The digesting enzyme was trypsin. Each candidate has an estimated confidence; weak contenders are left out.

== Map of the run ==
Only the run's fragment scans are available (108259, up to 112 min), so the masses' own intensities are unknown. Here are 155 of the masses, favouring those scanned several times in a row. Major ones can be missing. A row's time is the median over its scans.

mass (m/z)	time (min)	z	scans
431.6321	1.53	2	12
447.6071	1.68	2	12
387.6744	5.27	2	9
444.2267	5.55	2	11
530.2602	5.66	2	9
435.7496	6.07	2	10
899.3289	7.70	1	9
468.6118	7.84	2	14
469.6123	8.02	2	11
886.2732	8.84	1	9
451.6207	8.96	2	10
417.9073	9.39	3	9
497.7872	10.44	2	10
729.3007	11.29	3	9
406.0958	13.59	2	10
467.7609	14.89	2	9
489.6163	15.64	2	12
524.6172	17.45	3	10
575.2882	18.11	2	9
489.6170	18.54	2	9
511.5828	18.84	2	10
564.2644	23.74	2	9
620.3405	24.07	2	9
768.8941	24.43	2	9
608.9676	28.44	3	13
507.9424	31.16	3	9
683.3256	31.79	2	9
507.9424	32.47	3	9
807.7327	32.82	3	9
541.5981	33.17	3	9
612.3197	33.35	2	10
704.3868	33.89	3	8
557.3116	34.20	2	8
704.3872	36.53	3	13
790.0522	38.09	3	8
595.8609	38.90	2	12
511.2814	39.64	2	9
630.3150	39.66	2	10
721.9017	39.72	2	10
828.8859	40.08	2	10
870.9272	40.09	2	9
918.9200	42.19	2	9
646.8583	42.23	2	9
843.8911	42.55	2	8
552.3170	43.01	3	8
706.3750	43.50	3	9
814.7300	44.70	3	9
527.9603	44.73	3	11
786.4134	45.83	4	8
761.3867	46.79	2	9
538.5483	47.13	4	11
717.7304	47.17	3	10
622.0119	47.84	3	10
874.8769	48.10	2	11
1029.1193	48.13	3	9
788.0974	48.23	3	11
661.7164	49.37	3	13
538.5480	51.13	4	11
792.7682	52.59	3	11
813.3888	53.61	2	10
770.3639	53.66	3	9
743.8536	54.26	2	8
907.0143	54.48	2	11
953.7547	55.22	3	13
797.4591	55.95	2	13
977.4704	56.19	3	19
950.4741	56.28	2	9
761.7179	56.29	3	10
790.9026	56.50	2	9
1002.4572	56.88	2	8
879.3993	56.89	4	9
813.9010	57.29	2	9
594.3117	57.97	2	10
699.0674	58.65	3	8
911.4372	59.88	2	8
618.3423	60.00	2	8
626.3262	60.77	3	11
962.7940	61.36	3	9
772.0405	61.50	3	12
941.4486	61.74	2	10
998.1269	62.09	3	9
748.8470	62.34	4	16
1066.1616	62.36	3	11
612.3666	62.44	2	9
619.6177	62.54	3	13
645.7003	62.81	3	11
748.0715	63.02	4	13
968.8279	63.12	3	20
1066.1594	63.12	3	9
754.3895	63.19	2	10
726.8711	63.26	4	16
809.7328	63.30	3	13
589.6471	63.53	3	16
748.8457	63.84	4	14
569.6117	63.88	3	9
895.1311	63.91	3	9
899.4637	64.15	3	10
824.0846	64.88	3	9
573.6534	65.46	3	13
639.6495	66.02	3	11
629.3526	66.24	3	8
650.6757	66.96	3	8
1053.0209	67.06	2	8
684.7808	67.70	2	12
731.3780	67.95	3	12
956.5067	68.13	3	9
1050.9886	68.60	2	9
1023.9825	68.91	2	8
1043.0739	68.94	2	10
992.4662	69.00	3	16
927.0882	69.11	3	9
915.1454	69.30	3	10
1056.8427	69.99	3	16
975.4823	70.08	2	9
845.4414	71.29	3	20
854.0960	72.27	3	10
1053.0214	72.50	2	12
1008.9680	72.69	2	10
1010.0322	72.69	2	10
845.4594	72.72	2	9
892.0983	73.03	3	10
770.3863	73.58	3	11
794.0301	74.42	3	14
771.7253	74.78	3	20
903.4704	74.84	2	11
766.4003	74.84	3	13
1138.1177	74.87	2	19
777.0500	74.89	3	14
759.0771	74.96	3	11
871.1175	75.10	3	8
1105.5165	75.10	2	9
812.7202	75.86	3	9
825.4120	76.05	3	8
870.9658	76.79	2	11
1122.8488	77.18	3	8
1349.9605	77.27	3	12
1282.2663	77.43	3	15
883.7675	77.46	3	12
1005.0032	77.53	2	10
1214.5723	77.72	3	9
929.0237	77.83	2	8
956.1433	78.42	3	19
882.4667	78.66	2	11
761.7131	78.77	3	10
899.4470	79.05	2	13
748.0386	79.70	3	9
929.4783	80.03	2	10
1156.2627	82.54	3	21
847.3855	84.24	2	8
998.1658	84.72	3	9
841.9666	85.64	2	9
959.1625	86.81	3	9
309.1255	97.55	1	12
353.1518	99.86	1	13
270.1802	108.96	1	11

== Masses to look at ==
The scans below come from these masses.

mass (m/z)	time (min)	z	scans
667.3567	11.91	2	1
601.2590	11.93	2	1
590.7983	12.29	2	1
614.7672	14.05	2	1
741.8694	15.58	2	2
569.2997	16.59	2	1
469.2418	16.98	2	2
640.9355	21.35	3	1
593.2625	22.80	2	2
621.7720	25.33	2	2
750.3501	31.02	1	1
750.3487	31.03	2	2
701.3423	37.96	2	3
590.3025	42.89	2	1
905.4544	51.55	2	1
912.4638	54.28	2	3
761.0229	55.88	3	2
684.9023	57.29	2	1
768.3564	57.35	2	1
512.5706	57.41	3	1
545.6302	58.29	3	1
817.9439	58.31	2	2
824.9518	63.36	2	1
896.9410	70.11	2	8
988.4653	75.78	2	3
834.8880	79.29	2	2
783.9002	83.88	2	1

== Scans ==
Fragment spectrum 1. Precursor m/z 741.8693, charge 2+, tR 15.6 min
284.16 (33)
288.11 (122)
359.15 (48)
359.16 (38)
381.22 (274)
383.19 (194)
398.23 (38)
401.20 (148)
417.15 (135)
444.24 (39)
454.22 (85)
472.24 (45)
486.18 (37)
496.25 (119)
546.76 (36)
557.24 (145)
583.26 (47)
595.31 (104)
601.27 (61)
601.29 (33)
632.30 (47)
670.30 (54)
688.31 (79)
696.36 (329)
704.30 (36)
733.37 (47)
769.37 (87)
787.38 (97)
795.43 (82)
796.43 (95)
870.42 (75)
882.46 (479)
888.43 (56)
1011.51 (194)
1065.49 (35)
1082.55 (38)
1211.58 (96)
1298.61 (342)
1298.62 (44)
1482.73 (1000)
Putative peptide: VQFPEISVTYDGK (confidence 40%) / KDEISVDSLDFSK (confidence 10%)
More than one peptide fits the precursor and some of the fragments.
Peak labels, assuming the first:
583.26: y5
601.29: b5
696.36: b6-18
733.37: prec-17(2+)
769.37: y7
882.46: y8
1011.51: y9

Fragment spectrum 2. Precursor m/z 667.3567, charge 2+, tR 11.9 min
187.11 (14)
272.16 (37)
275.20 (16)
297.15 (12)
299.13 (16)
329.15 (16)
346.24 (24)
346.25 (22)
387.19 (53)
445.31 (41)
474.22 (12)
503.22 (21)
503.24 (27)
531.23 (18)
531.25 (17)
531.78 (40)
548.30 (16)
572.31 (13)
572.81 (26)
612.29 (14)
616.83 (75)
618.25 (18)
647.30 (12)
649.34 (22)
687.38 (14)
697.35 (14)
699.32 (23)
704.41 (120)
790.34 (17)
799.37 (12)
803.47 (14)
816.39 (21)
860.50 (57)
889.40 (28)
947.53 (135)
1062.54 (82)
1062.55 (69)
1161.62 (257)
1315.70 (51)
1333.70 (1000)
Putative peptide: TAVDSGVC[Carbamidomethyl]VVAKK (confidence 99%)
Peak labels:
272.16: b3
346.25: y3
387.19: b4
445.31: y4
474.22: b5
531.23: b6
531.78: y10(2+)
572.31: y11-18(2+)
572.81: y11-17(2+)
612.29: b7-18
616.83: y12(2+)
687.38: y6-17
704.41: y6
790.34: b8
803.47: y7
860.50: y8
889.40: b9
947.53: y9
1062.55: y10
1161.62: y11
1333.70: prec

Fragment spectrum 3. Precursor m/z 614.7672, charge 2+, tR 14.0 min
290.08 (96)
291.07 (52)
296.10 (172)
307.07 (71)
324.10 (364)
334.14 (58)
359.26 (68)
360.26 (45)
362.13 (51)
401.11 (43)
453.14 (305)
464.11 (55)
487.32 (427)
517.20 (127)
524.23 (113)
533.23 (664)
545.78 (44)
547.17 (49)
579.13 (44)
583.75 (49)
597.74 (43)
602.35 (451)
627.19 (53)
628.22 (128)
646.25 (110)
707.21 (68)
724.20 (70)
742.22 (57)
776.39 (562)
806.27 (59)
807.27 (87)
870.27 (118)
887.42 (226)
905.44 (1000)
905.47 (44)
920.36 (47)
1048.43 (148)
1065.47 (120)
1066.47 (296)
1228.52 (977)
Putative peptide: unidentified

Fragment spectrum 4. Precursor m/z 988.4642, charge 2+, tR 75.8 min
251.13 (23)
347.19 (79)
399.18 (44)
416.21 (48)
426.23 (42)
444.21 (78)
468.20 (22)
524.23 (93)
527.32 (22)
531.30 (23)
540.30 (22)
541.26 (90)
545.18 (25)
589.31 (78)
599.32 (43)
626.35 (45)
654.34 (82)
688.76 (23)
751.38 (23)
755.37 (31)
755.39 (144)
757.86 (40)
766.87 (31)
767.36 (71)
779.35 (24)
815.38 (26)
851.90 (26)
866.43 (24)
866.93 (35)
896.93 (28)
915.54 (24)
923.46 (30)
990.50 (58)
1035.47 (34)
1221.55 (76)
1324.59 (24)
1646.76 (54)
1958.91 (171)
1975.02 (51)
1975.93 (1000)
Putative peptide: TLDNPITWDEMAEIAEK (confidence 99%)
Peak labels:
347.19: y3
416.21: a4
426.23: internal-NPIT
444.21: b4
524.23: b5-17
541.26: b5
589.31: y5
654.34: b6
755.39: b7
757.86: y13-18(2+)
766.87: y13(2+)
815.38: y14-17(2+)
923.46: b8-18
1035.47: y9
1221.55: y10
1646.76: y14
1975.93: prec

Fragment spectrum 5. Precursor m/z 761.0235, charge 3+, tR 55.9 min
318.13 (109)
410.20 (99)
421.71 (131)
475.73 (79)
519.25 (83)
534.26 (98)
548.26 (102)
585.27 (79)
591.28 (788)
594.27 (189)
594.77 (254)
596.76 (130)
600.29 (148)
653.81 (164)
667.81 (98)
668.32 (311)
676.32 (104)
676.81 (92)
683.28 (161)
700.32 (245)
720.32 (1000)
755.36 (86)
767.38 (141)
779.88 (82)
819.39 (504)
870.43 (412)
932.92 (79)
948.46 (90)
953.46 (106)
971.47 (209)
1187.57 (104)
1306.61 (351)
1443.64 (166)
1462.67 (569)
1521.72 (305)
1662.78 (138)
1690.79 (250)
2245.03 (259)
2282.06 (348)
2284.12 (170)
Putative peptide: AIRDEDGITTDFQVEGDFPR (confidence 90%)
Peak labels:
410.20: y7(2+)
534.26: y4
585.27: b11-18(2+)
591.28: y5
594.27: b11(2+)
594.77: b11(2+) iso1
596.76: y10-17(2+)
667.81: b12(2+)
700.32: b6
720.32: y6
755.36: prec-17(3+)
819.39: y7
870.43: b8
953.46: b9-18
971.47: b9
1462.67: b13
1662.78: a15
1690.79: b15

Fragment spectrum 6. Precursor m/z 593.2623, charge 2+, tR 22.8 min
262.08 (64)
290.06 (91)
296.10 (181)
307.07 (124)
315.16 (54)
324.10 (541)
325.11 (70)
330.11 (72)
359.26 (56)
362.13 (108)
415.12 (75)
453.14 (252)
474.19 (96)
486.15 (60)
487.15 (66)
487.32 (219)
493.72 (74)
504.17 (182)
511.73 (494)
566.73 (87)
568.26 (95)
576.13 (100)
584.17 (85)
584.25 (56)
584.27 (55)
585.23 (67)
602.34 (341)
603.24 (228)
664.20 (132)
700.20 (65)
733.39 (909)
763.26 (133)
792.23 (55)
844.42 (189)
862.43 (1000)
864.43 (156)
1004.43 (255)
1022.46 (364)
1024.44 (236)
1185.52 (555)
Putative peptide: YC[Carbamidomethyl]EMDGAVIK (confidence 99%)
Peak labels:
296.10: a2
324.10: b2
359.26: y3
453.14: b3
487.32: y5
511.73: y9(2+)
584.17: b4
584.25: prec-18(2+)
602.34: y6
733.39: y7
844.42: y8-18
862.43: y8
1004.43: y9-18
1022.46: y9
1185.52: prec

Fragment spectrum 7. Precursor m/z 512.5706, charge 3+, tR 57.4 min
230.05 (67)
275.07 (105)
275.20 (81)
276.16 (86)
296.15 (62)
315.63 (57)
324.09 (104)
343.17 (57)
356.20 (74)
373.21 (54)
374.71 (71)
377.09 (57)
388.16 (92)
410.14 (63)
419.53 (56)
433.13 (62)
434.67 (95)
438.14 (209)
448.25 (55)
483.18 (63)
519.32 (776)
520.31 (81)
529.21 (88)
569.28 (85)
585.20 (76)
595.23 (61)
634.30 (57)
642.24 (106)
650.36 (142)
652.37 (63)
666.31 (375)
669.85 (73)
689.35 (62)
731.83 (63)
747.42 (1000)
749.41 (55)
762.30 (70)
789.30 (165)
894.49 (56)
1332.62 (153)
Putative peptide: GFNC[Carbamidomethyl]YFPMPFKK (confidence 90%)
Peak labels:
275.20: y2
438.14: internal-NC[Carbamidomethyl]Y
519.32: y4
585.20: internal-FNC[Carbamidomethyl]Y
642.24: b5
650.36: y5
666.31: y10(2+)
747.42: y6
789.30: b6
894.49: y7

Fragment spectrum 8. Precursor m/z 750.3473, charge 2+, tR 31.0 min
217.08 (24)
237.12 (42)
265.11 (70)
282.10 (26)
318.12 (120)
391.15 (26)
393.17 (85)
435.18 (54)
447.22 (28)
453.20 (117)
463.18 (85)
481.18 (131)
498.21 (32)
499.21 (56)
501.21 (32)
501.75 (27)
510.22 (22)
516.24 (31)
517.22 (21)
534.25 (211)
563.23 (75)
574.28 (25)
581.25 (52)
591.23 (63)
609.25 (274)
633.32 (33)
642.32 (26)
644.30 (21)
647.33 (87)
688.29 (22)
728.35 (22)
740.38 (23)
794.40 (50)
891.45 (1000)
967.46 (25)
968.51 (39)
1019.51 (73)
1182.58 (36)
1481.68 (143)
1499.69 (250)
Putative peptide: TDTYQPFISENGK (confidence 99%)
Peak labels:
265.11: internal-TY
318.12: b3
393.17: internal-TYQ
447.22: y4
453.20: a4
463.18: b4-18
481.18: b4
501.75: y9-17(2+)
516.24: y5-18
517.22: y5-17
534.25: y5
581.25: a5
591.23: b5-18
609.25: b5
633.32: y11-18(2+)
642.32: y11(2+)
647.33: y6
688.29: b6-18
794.40: y7
891.45: y8
1019.51: y9
1182.58: y10
1499.69: prec

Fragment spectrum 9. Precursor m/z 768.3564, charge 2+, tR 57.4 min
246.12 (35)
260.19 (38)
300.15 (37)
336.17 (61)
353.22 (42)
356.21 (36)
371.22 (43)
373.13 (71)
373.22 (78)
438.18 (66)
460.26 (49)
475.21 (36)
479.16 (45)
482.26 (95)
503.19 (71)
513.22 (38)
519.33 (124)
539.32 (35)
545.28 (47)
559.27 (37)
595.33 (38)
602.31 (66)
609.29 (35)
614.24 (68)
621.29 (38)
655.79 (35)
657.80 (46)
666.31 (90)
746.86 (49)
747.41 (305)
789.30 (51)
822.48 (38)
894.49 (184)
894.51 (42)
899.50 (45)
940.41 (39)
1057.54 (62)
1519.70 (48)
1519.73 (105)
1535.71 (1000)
The same neutral mass as scan 7, in a different charge state and at about the same time. Recurring here: scan 7's b6, y4, y6, y7 and y10(2+).
Putative peptide: GFNC[Carbamidomethyl]YFPMPFKK (confidence 99%)
Peak labels:
373.22: internal-PFK
479.16: b4
519.33: y4
609.29: y9(2+)
657.80: y10-17(2+)
666.31: y10(2+)
747.41: y6
789.30: b6
894.49: y7
1057.54: y8
1535.71: prec

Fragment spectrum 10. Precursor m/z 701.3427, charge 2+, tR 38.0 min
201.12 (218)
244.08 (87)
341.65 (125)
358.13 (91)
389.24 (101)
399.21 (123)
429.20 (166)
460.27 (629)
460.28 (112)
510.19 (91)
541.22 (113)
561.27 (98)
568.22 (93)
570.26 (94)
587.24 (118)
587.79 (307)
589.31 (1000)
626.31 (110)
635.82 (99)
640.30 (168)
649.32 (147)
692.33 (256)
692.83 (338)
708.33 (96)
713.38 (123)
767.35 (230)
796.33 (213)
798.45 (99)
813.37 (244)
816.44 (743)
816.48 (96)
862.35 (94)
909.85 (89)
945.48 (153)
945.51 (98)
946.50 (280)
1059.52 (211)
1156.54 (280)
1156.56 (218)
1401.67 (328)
Putative peptide: DLNNENLEALEK (confidence 99%)
Peak labels:
389.24: y3
460.28: y4
589.31: y5
692.33: prec-18(2+)
692.83: prec-17(2+)
796.33: b7-17
798.45: y7-18
813.37: b7
816.44: y7
945.48: y8
1059.52: y9
1156.54: y10-17
1401.67: prec

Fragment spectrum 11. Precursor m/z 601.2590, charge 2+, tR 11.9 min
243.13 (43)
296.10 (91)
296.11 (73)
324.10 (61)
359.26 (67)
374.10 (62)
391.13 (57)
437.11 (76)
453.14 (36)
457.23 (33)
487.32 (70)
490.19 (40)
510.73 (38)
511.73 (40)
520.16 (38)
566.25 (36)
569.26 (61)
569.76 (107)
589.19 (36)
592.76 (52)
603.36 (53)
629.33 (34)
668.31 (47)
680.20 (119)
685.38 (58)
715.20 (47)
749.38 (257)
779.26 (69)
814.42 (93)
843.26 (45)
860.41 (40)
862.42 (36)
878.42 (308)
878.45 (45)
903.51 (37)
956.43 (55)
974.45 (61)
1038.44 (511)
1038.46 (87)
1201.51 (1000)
Against scan 6, the neutral mass is about 15.99 Da heavier. Shared peaks include that scan's b2, b3, y3 and y5. Moved by the same mass: scan 6's y7 to 749.38, y8 to 878.42, y9 to 1038.46.
Putative peptide: YC[Carbamidomethyl]EM[Oxidation]DGAVIK (confidence 99%)
Peak labels:
296.10: a2
324.10: b2
359.26: y3
437.11: internal-C[Carbamidomethyl]EM[Oxidation]
453.14: b3
487.32: y5
510.73: y9-18(2+)
569.26: prec-64(2+)
685.38: y7-64
715.20: b5
749.38: y7
779.26: b7-64
814.42: y8-64
843.26: b7
860.41: y8-18
878.42: y8
974.45: y9-64
1038.46: y9
1201.51: prec

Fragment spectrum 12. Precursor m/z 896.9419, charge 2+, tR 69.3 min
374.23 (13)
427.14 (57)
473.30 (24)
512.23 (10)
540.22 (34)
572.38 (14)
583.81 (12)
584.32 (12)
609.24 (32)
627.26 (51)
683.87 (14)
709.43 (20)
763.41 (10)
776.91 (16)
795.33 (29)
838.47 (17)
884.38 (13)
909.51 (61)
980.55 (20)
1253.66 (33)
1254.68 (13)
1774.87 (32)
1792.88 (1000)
Putative peptide: [Gln->pyro-Glu]-QEGELSWAAEHVVGVAK (confidence 99%)
Peak labels:
374.23: y4
427.14: b4
473.30: y5
512.23: a5
540.22: b5
572.38: y6
583.81: y11(2+)
609.24: b6-18
627.26: b6
683.87: y13(2+)
709.43: y7
776.91: y15(2+)
795.33: b7-18
838.47: y8
884.38: b8
909.51: y9
980.55: y10
1253.66: y12
1792.88: prec

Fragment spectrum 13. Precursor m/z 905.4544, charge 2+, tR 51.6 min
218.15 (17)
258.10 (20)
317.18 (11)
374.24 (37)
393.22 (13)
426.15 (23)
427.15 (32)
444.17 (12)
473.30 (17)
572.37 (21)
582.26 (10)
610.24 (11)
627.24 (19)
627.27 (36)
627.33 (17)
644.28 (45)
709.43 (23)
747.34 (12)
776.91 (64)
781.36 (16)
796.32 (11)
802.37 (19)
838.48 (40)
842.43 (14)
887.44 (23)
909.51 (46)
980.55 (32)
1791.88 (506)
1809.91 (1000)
Compared with scan 12, this peptide measures about 17.02 Da heavier. Shared peaks include that scan's y4, y5, y6, y7, y8, y9, y10 and y15(2+). Shifted by that mass: that scan's b4 to 444.17, b6 to 644.28.
Putative peptide: QEGELSWAAEHVVGVAK (confidence 99%)
Peak labels:
218.15: y2
374.24: y4
393.22: internal-HVVG
426.15: b4-18
427.15: b4-17
444.17: b4
473.30: y5
572.37: y6
627.27: b6-17
627.33: y12(2+)
644.28: b6
709.43: y7
747.34: b14(2+)
776.91: y15(2+)
838.48: y8
909.51: y9
980.55: y10
1809.91: prec

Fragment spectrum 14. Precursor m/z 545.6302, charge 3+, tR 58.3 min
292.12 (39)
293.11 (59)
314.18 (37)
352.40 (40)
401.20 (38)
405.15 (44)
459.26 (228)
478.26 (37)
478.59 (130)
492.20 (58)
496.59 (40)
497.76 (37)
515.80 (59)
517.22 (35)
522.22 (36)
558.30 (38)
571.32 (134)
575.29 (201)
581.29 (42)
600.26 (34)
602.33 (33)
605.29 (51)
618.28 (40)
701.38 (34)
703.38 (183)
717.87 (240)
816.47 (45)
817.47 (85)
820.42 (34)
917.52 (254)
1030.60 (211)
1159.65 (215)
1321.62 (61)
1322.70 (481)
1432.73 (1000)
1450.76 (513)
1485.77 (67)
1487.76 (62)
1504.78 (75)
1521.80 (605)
Putative peptide: LAQYELTLKDWVR (confidence 99%)
Peak labels:
293.11: internal-YE
459.26: y7(2+)
492.20: internal-AQYE
515.80: y8(2+)
571.32: y9-18(2+)
575.29: y4
605.29: b5
703.38: y5
816.47: y6
917.52: y7
1030.60: y8
1159.65: y9
1322.70: y10
1432.73: y11-18
1450.76: y11
1504.78: y12-17
1521.80: y12

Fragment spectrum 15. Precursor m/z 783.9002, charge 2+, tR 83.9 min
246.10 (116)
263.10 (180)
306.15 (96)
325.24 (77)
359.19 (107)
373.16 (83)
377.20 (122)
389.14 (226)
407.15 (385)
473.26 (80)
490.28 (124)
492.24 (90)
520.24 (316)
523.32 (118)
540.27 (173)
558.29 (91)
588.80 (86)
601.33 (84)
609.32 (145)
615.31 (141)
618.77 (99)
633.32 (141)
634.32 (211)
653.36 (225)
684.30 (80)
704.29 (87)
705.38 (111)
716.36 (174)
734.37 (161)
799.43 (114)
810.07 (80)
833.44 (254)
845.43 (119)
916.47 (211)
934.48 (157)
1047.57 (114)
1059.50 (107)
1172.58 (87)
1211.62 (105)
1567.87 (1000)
Putative peptide: DFSGILTQGGTILGTS (confidence 99%)
Peak labels:
246.10: y3-18
263.10: b2
359.19: y4-18
377.20: y4
389.14: b4-18
407.15: b4
490.28: y5
520.24: b5
615.31: b6-18
633.32: b6
705.38: y8
716.36: b7-18
734.37: b7
833.44: y9
916.47: y10-18
934.48: y10
1047.57: y11
1059.50: b11-18
1172.58: b12-18

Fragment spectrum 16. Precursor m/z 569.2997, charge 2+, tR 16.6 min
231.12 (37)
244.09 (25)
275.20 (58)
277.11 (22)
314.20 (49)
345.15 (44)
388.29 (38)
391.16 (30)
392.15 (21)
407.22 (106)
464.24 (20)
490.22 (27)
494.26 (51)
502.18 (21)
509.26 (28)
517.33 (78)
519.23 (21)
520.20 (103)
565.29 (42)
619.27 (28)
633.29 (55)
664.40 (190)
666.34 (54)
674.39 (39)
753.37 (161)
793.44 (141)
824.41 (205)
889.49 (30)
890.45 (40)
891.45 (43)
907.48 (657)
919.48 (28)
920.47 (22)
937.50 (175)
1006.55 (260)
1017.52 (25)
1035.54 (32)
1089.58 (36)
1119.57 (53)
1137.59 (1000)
Putative peptide: MVNEFEIKK (confidence 99%)
Peak labels:
231.12: b2
275.20: y2
345.15: b3
388.29: y3
391.16: internal-NEF
517.33: y4
520.20: internal-NEFE
664.40: y5
793.44: y6
890.45: y7-17
907.48: y7
1006.55: y8
1137.59: prec

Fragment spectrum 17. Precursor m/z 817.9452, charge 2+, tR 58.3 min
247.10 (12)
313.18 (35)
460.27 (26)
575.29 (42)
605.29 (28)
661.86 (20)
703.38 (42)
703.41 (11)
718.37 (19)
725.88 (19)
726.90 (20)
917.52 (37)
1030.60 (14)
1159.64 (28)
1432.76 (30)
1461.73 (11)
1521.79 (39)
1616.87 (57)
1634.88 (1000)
Same neutral mass as scan 14, in a different charge state and at about the same time. Shared peaks include that scan's b5, y4, y5, y7, y8, y9 and y12.
Putative peptide: LAQYELTLKDWVR (confidence 99%)
Peak labels:
313.18: b3
460.27: y3
575.29: y4
605.29: b5
661.86: y10(2+)
703.38: y5
718.37: b6
725.88: y11(2+)
917.52: y7
1030.60: y8
1159.64: y9
1432.76: y11-18
1521.79: y12
1634.88: prec

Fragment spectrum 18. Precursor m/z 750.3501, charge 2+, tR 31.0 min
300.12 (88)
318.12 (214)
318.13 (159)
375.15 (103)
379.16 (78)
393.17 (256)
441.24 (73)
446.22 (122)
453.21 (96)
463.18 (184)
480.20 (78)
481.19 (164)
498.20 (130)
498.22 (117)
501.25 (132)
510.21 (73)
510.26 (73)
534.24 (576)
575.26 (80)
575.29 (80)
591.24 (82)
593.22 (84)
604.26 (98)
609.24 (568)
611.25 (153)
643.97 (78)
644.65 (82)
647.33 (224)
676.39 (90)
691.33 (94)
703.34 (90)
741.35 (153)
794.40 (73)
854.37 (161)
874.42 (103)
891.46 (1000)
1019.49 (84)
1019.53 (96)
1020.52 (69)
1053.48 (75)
The same precursor as scan 8 and at about the same time. Shared peaks include scan 8's b3, b4, b5, y5, y6, y7 and y8.
Putative peptide: TDTYQPFISENGK (confidence 99%)
Peak labels:
300.12: b3-18
318.13: b3
393.17: internal-TYQ
446.22: y8(2+)
463.18: b4-18
481.19: b4
501.25: y9-18(2+)
510.26: y9(2+)
534.24: y5
591.24: b5-18
609.24: b5
647.33: y6
691.33: y12-17(2+)
741.35: prec-18(2+)
794.40: y7
874.42: y8-17
891.46: y8
1019.53: y9
1053.48: b9

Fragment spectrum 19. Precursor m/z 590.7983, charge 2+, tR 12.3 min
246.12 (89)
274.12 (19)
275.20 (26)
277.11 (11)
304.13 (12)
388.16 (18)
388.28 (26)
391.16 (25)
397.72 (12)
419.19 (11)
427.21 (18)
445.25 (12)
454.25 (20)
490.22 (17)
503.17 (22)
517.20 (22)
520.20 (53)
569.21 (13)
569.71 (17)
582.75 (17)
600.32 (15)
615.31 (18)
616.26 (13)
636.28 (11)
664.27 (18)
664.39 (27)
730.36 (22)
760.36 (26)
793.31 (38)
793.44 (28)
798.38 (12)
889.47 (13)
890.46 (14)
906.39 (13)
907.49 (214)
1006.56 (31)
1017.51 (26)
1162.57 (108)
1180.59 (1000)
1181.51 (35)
Against scan 16, the neutral mass is about 43.00 Da heavier. Recurring here: scan 16's y2, y3, y5, y6, y7 and y8. Shifted by that mass: scan 16's b2 to 274.12.
Putative peptide: [Carbamyl]-MVNEFEIKK (confidence 80%)
Peak labels:
246.12: a2
274.12: b2
275.20: y2
388.16: b3
388.28: y3
391.16: internal-NEF
445.25: y7-18(2+)
454.25: y7(2+)
517.20: b4
520.20: internal-NEFE
636.28: a5
664.27: b5
664.39: y5
793.31: b6
793.44: y6
889.47: y7-18
890.46: y7-17
906.39: b7
907.49: y7
1006.56: y8
1180.59: prec

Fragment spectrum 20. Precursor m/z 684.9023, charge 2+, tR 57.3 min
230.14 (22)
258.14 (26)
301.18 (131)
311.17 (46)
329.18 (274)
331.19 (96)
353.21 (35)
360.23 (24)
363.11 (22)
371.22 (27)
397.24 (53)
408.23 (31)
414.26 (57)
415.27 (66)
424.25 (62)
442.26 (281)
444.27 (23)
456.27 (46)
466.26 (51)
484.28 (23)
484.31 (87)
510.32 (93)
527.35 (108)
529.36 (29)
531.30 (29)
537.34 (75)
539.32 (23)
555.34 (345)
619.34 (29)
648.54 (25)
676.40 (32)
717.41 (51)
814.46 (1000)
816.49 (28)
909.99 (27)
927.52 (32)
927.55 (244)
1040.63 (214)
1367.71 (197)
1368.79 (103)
Putative peptide: ASGILLPVSSLPSK (confidence 90%)
Peak labels:
301.18: a4
311.17: b4-18
329.18: b4
331.19: y3
424.25: b5-18
442.26: b5
527.35: a6
531.30: y5
537.34: b6-18
555.34: b6
676.40: prec-17(2+)
717.41: y7
814.46: y8
927.55: y9
1040.63: y10
1368.79: prec

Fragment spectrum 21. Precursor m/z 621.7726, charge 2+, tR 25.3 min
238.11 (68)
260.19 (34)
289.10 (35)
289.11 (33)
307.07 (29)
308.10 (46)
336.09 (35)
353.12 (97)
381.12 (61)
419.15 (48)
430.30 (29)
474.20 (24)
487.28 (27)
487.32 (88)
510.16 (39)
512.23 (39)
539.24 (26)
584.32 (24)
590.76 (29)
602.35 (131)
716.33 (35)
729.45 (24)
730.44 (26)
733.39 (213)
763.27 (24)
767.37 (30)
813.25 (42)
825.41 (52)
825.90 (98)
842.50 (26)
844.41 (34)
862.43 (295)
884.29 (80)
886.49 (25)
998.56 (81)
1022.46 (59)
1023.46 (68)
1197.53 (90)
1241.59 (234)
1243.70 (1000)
Compared with scan 6, the neutral mass is about 57.02 Da heavier. The peaks in common include that scan's y5, y6, y7, y8 and y9. Moved by the same mass: scan 6's b2 to 381.12, b3 to 510.16.
Putative peptide: [Carbamidomethyl]-YC[Carbamidomethyl]EMDGAVIK (confidence 85%)
Peak labels:
260.19: y2
353.12: a2
381.12: b2
430.30: y4
487.32: y5
510.16: b3
602.35: y6
733.39: y7
813.25: b6
844.41: y8-18
862.43: y8
884.29: b7
1022.46: y9
1023.46: y9 iso1

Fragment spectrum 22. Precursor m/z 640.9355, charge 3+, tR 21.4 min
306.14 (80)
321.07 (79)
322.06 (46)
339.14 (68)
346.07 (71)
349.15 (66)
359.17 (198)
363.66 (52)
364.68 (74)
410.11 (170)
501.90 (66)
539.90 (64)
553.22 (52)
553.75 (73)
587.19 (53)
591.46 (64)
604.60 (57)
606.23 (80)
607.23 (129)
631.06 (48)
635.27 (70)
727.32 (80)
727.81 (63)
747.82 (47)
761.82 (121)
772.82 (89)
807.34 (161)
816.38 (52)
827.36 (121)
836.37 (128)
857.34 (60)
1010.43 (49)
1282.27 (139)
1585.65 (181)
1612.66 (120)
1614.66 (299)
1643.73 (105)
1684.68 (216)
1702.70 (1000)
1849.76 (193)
Putative peptide: AFSAGSHGTTFGGHPVC[Carbamidomethyl]C[Carbamidomethyl]A (confidence 90%)
Peak labels:
306.14: b3
339.14: internal-GSHG
349.15: b8-18(2+)
359.17: b4-18
410.11: y3
553.22: y10(2+)
606.23: y5
635.27: prec-17(3+)
772.82: y15(2+)
827.36: b17-18(2+)
836.37: b17(2+)
857.34: y8
1684.68: y17-18
1702.70: y17
1849.76: y18

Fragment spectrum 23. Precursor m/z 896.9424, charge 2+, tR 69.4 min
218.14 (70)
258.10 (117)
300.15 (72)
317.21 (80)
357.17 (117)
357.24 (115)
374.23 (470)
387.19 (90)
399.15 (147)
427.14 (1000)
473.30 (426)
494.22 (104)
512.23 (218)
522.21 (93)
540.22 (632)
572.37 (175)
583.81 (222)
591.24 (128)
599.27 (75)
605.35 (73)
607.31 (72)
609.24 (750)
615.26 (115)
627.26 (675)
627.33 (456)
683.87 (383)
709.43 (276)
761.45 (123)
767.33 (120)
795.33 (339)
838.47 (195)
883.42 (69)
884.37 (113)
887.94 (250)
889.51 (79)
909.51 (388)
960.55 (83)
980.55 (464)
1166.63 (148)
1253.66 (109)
The same precursor as scan 12 and at about the same time. Shared peaks include scan 12's y6, y7, y8, y9, y10, y11(2+), y12 and y13(2+).
Putative peptide: [Gln->pyro-Glu]-QEGELSWAAEHVVGVAK (confidence 99%)
Peak labels:
218.14: y2
300.15: internal-GEL
317.21: y3
374.23: y4
399.15: a4
427.14: b4
473.30: y5
512.23: a5
522.21: b5-18
540.22: b5
572.37: y6
583.81: y11(2+)
609.24: b6-18
627.26: b6
627.33: y12(2+)
683.87: y13(2+)
709.43: y7
795.33: b7-18
838.47: y8
884.37: b8
887.94: prec-18(2+)
909.51: y9
980.55: y10
1166.63: y11
1253.66: y12

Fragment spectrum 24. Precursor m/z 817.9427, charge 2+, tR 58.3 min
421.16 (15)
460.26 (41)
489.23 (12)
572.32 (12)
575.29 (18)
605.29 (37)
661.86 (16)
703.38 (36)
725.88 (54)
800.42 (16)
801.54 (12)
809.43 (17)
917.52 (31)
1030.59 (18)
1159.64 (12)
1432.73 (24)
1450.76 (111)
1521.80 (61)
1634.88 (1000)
Same neutral mass as scan 14, at another charge and at about the same time. Shared peaks include scan 14's b5, y4, y5, y7, y8, y9, y11 and y12.
Putative peptide: LAQYELTLKDWVR (confidence 99%)
Peak labels:
460.26: y3
575.29: y4
605.29: b5
661.86: y10(2+)
703.38: y5
725.88: y11(2+)
809.43: prec-17(2+)
917.52: y7
1030.59: y8
1159.64: y9
1432.73: y11-18
1450.76: y11
1521.80: y12
1634.88: prec

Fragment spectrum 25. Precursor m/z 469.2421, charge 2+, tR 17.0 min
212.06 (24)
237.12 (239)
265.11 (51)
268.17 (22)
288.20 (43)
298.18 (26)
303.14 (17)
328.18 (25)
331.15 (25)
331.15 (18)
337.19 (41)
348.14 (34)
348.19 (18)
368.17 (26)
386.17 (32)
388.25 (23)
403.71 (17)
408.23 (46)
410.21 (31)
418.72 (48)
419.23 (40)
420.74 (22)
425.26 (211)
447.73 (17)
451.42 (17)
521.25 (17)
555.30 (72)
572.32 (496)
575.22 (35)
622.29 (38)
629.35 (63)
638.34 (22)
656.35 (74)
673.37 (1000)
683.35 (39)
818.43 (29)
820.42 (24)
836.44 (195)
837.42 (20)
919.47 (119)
Putative peptide: TYTFHLR (confidence 80%)
Peak labels:
237.12: a2
265.11: b2
288.20: y2
328.18: y5-18(2+)
337.19: y5(2+)
348.14: b3-18
408.23: y3-17
410.21: y6-17(2+)
418.72: y6(2+)
425.26: y3
555.30: y4-17
572.32: y4
656.35: y5-17
673.37: y5
818.43: y6-18
836.44: y6

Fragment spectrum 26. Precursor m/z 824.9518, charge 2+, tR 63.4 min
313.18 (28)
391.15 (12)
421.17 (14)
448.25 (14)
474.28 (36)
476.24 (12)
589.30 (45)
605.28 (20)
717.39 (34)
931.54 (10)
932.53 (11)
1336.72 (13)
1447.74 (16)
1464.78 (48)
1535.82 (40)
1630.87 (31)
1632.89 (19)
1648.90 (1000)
Compared with scan 17, the neutral mass is about 14.01 Da heavier. Shared peaks include scan 17's b3 and b5. Moved by the same mass: that scan's y3 to 474.28, y4 to 589.30, y5 to 717.39, y7 to 931.54, y12 to 1535.82.
Putative peptide: LAQYELTLKDWVR[Methyl] (confidence 55%) / LAQYELTLKD[Methyl]WVR (confidence 30%)
The peaks do not settle the modification site.
Peak labels, assuming the first:
313.18: b3
448.25: a4
474.28: y3
476.24: b4
589.30: y4
605.28: b5
717.39: y5
931.54: y7
1336.72: y10
1447.74: y11-17
1464.78: y11
1535.82: y12
1648.90: prec

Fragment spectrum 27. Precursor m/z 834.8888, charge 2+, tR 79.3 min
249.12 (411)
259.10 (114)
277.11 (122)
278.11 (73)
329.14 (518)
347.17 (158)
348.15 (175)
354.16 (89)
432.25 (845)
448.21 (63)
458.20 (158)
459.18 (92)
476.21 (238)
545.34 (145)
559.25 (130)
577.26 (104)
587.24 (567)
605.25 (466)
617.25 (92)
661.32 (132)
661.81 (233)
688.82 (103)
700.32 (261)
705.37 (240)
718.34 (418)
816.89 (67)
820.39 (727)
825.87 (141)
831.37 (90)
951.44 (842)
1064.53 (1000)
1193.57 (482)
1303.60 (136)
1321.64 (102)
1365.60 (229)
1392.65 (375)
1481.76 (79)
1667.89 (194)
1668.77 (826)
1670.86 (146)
Putative peptide: EFAQELMDC[Carbamidomethyl]IWVK (confidence 99%)
Peak labels:
249.12: a2
259.10: b2-18
277.11: b2
348.15: b3
432.25: y3
458.20: b4-18
459.18: b4-17
476.21: b4
545.34: y4
577.26: a5
587.24: b5-18
605.25: b5
661.32: y10(2+)
700.32: b6-18
705.37: y5
718.34: b6
820.39: y6
825.87: prec-18(2+)
831.37: b7-18
951.44: y7
1064.53: y8
1193.57: y9
1303.60: y10-18
1321.64: y10
1392.65: y11
1668.77: prec

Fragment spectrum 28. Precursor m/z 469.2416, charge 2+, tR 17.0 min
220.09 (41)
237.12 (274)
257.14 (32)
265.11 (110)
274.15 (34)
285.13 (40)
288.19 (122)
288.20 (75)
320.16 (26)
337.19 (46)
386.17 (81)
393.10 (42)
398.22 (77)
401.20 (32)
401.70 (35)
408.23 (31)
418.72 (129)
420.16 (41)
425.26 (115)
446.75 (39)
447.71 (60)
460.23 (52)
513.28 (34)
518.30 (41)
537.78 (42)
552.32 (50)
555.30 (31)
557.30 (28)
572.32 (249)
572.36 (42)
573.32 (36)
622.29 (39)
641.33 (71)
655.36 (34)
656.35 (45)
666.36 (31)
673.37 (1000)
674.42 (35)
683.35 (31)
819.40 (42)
Putative peptide: TYTFHLR (confidence 95%)
Peak labels:
257.14: internal-FH-28
285.13: internal-FH
288.20: y2
337.19: y5(2+)
408.23: y3-17
418.72: y6(2+)
425.26: y3
555.30: y4-17
572.32: y4
655.36: y5-18
656.35: y5-17
673.37: y5

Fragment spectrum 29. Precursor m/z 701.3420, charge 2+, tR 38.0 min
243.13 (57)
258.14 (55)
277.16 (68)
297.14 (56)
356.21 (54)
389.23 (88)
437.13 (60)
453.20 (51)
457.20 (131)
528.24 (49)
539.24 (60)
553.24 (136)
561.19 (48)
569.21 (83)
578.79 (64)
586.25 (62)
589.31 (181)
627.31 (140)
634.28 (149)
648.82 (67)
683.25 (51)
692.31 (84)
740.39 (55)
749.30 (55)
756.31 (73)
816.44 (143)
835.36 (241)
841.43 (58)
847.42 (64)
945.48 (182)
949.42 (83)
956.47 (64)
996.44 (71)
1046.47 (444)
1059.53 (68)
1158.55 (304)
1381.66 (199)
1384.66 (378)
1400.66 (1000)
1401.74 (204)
Same precursor as scan 10 and at about the same time. Shared peaks include that scan's y3, y5, y7, y8 and y9.
Putative peptide: DLNNENLEALEK (confidence 90%)
Peak labels:
258.14: y2-18
389.23: y3
457.20: b4
569.21: b5-17
586.25: b5
589.31: y5
683.25: b6-17
816.44: y7
945.48: y8
1059.53: y9

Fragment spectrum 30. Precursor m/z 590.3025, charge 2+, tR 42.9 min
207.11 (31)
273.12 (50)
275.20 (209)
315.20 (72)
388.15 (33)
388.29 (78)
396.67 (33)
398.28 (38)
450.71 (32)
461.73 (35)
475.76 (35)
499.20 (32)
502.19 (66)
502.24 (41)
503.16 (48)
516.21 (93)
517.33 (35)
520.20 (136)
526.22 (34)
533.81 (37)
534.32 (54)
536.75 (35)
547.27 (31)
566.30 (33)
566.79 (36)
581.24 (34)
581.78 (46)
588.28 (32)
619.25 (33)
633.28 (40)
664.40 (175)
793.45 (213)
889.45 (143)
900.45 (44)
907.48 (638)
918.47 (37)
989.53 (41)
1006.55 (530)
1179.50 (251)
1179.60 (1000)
Compared with scan 16, the neutral mass is about 42.01 Da heavier. Shared peaks include that scan's y2, y3, y4, y5, y6, y7 and y8. Moved by the same mass: that scan's b2 to 273.12.
Putative peptide: [Acetyl]-MVNEFEIKK (confidence 99%)
Peak labels:
273.12: b2
275.20: y2
388.29: y3
516.21: b4
517.33: y4
520.20: internal-NEFE
664.40: y5
793.45: y6
907.48: y7
989.53: y8-17
1006.55: y8
1179.60: prec

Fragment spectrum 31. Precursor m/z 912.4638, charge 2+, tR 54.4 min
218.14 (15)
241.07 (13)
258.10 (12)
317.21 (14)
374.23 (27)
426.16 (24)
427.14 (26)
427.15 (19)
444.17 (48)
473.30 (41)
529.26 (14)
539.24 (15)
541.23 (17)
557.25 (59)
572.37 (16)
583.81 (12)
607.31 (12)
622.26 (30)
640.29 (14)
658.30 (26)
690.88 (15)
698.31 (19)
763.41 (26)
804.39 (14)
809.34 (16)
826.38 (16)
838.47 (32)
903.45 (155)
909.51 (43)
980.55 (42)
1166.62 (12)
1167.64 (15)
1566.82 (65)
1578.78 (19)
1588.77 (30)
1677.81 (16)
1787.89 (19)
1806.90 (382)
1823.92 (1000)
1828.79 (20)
Putative peptide: unassigned

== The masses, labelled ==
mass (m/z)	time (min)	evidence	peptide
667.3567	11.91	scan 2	TAVDSGVC[Carbamidomethyl]VVAKK
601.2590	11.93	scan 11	YC[Carbamidomethyl]EM[Oxidation]DGAVIK
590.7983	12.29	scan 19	[Carbamyl]-MVNEFEIKK (uncertain)
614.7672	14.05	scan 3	no label
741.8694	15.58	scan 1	VQFPEISVTYDGK (only a guess)
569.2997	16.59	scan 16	MVNEFEIKK
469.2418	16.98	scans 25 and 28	TYTFHLR
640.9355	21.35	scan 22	AFSAGSHGTTFGGHPVC[Carbamidomethyl]C[Carbamidomethyl]A
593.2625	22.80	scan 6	YC[Carbamidomethyl]EMDGAVIK
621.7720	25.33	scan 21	[Carbamidomethyl]-YC[Carbamidomethyl]EMDGAVIK
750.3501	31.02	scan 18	TDTYQPFISENGK
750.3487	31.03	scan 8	TDTYQPFISENGK
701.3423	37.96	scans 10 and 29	DLNNENLEALEK
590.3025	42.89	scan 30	[Acetyl]-MVNEFEIKK
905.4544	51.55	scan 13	QEGELSWAAEHVVGVAK
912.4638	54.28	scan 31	no label
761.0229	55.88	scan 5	AIRDEDGITTDFQVEGDFPR
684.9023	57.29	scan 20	ASGILLPVSSLPSK
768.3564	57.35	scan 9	GFNC[Carbamidomethyl]YFPMPFKK
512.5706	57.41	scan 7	GFNC[Carbamidomethyl]YFPMPFKK
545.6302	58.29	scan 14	LAQYELTLKDWVR
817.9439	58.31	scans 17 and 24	LAQYELTLKDWVR
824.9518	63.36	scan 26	LAQYELTLKDWVR[Methyl] (site uncertain)
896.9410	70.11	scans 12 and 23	[Gln->pyro-Glu]-QEGELSWAAEHVVGVAK
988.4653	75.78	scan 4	TLDNPITWDEMAEIAEK
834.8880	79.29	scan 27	EFAQELMDC[Carbamidomethyl]IWVK
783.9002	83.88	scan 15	DFSGILTQGGTILGTS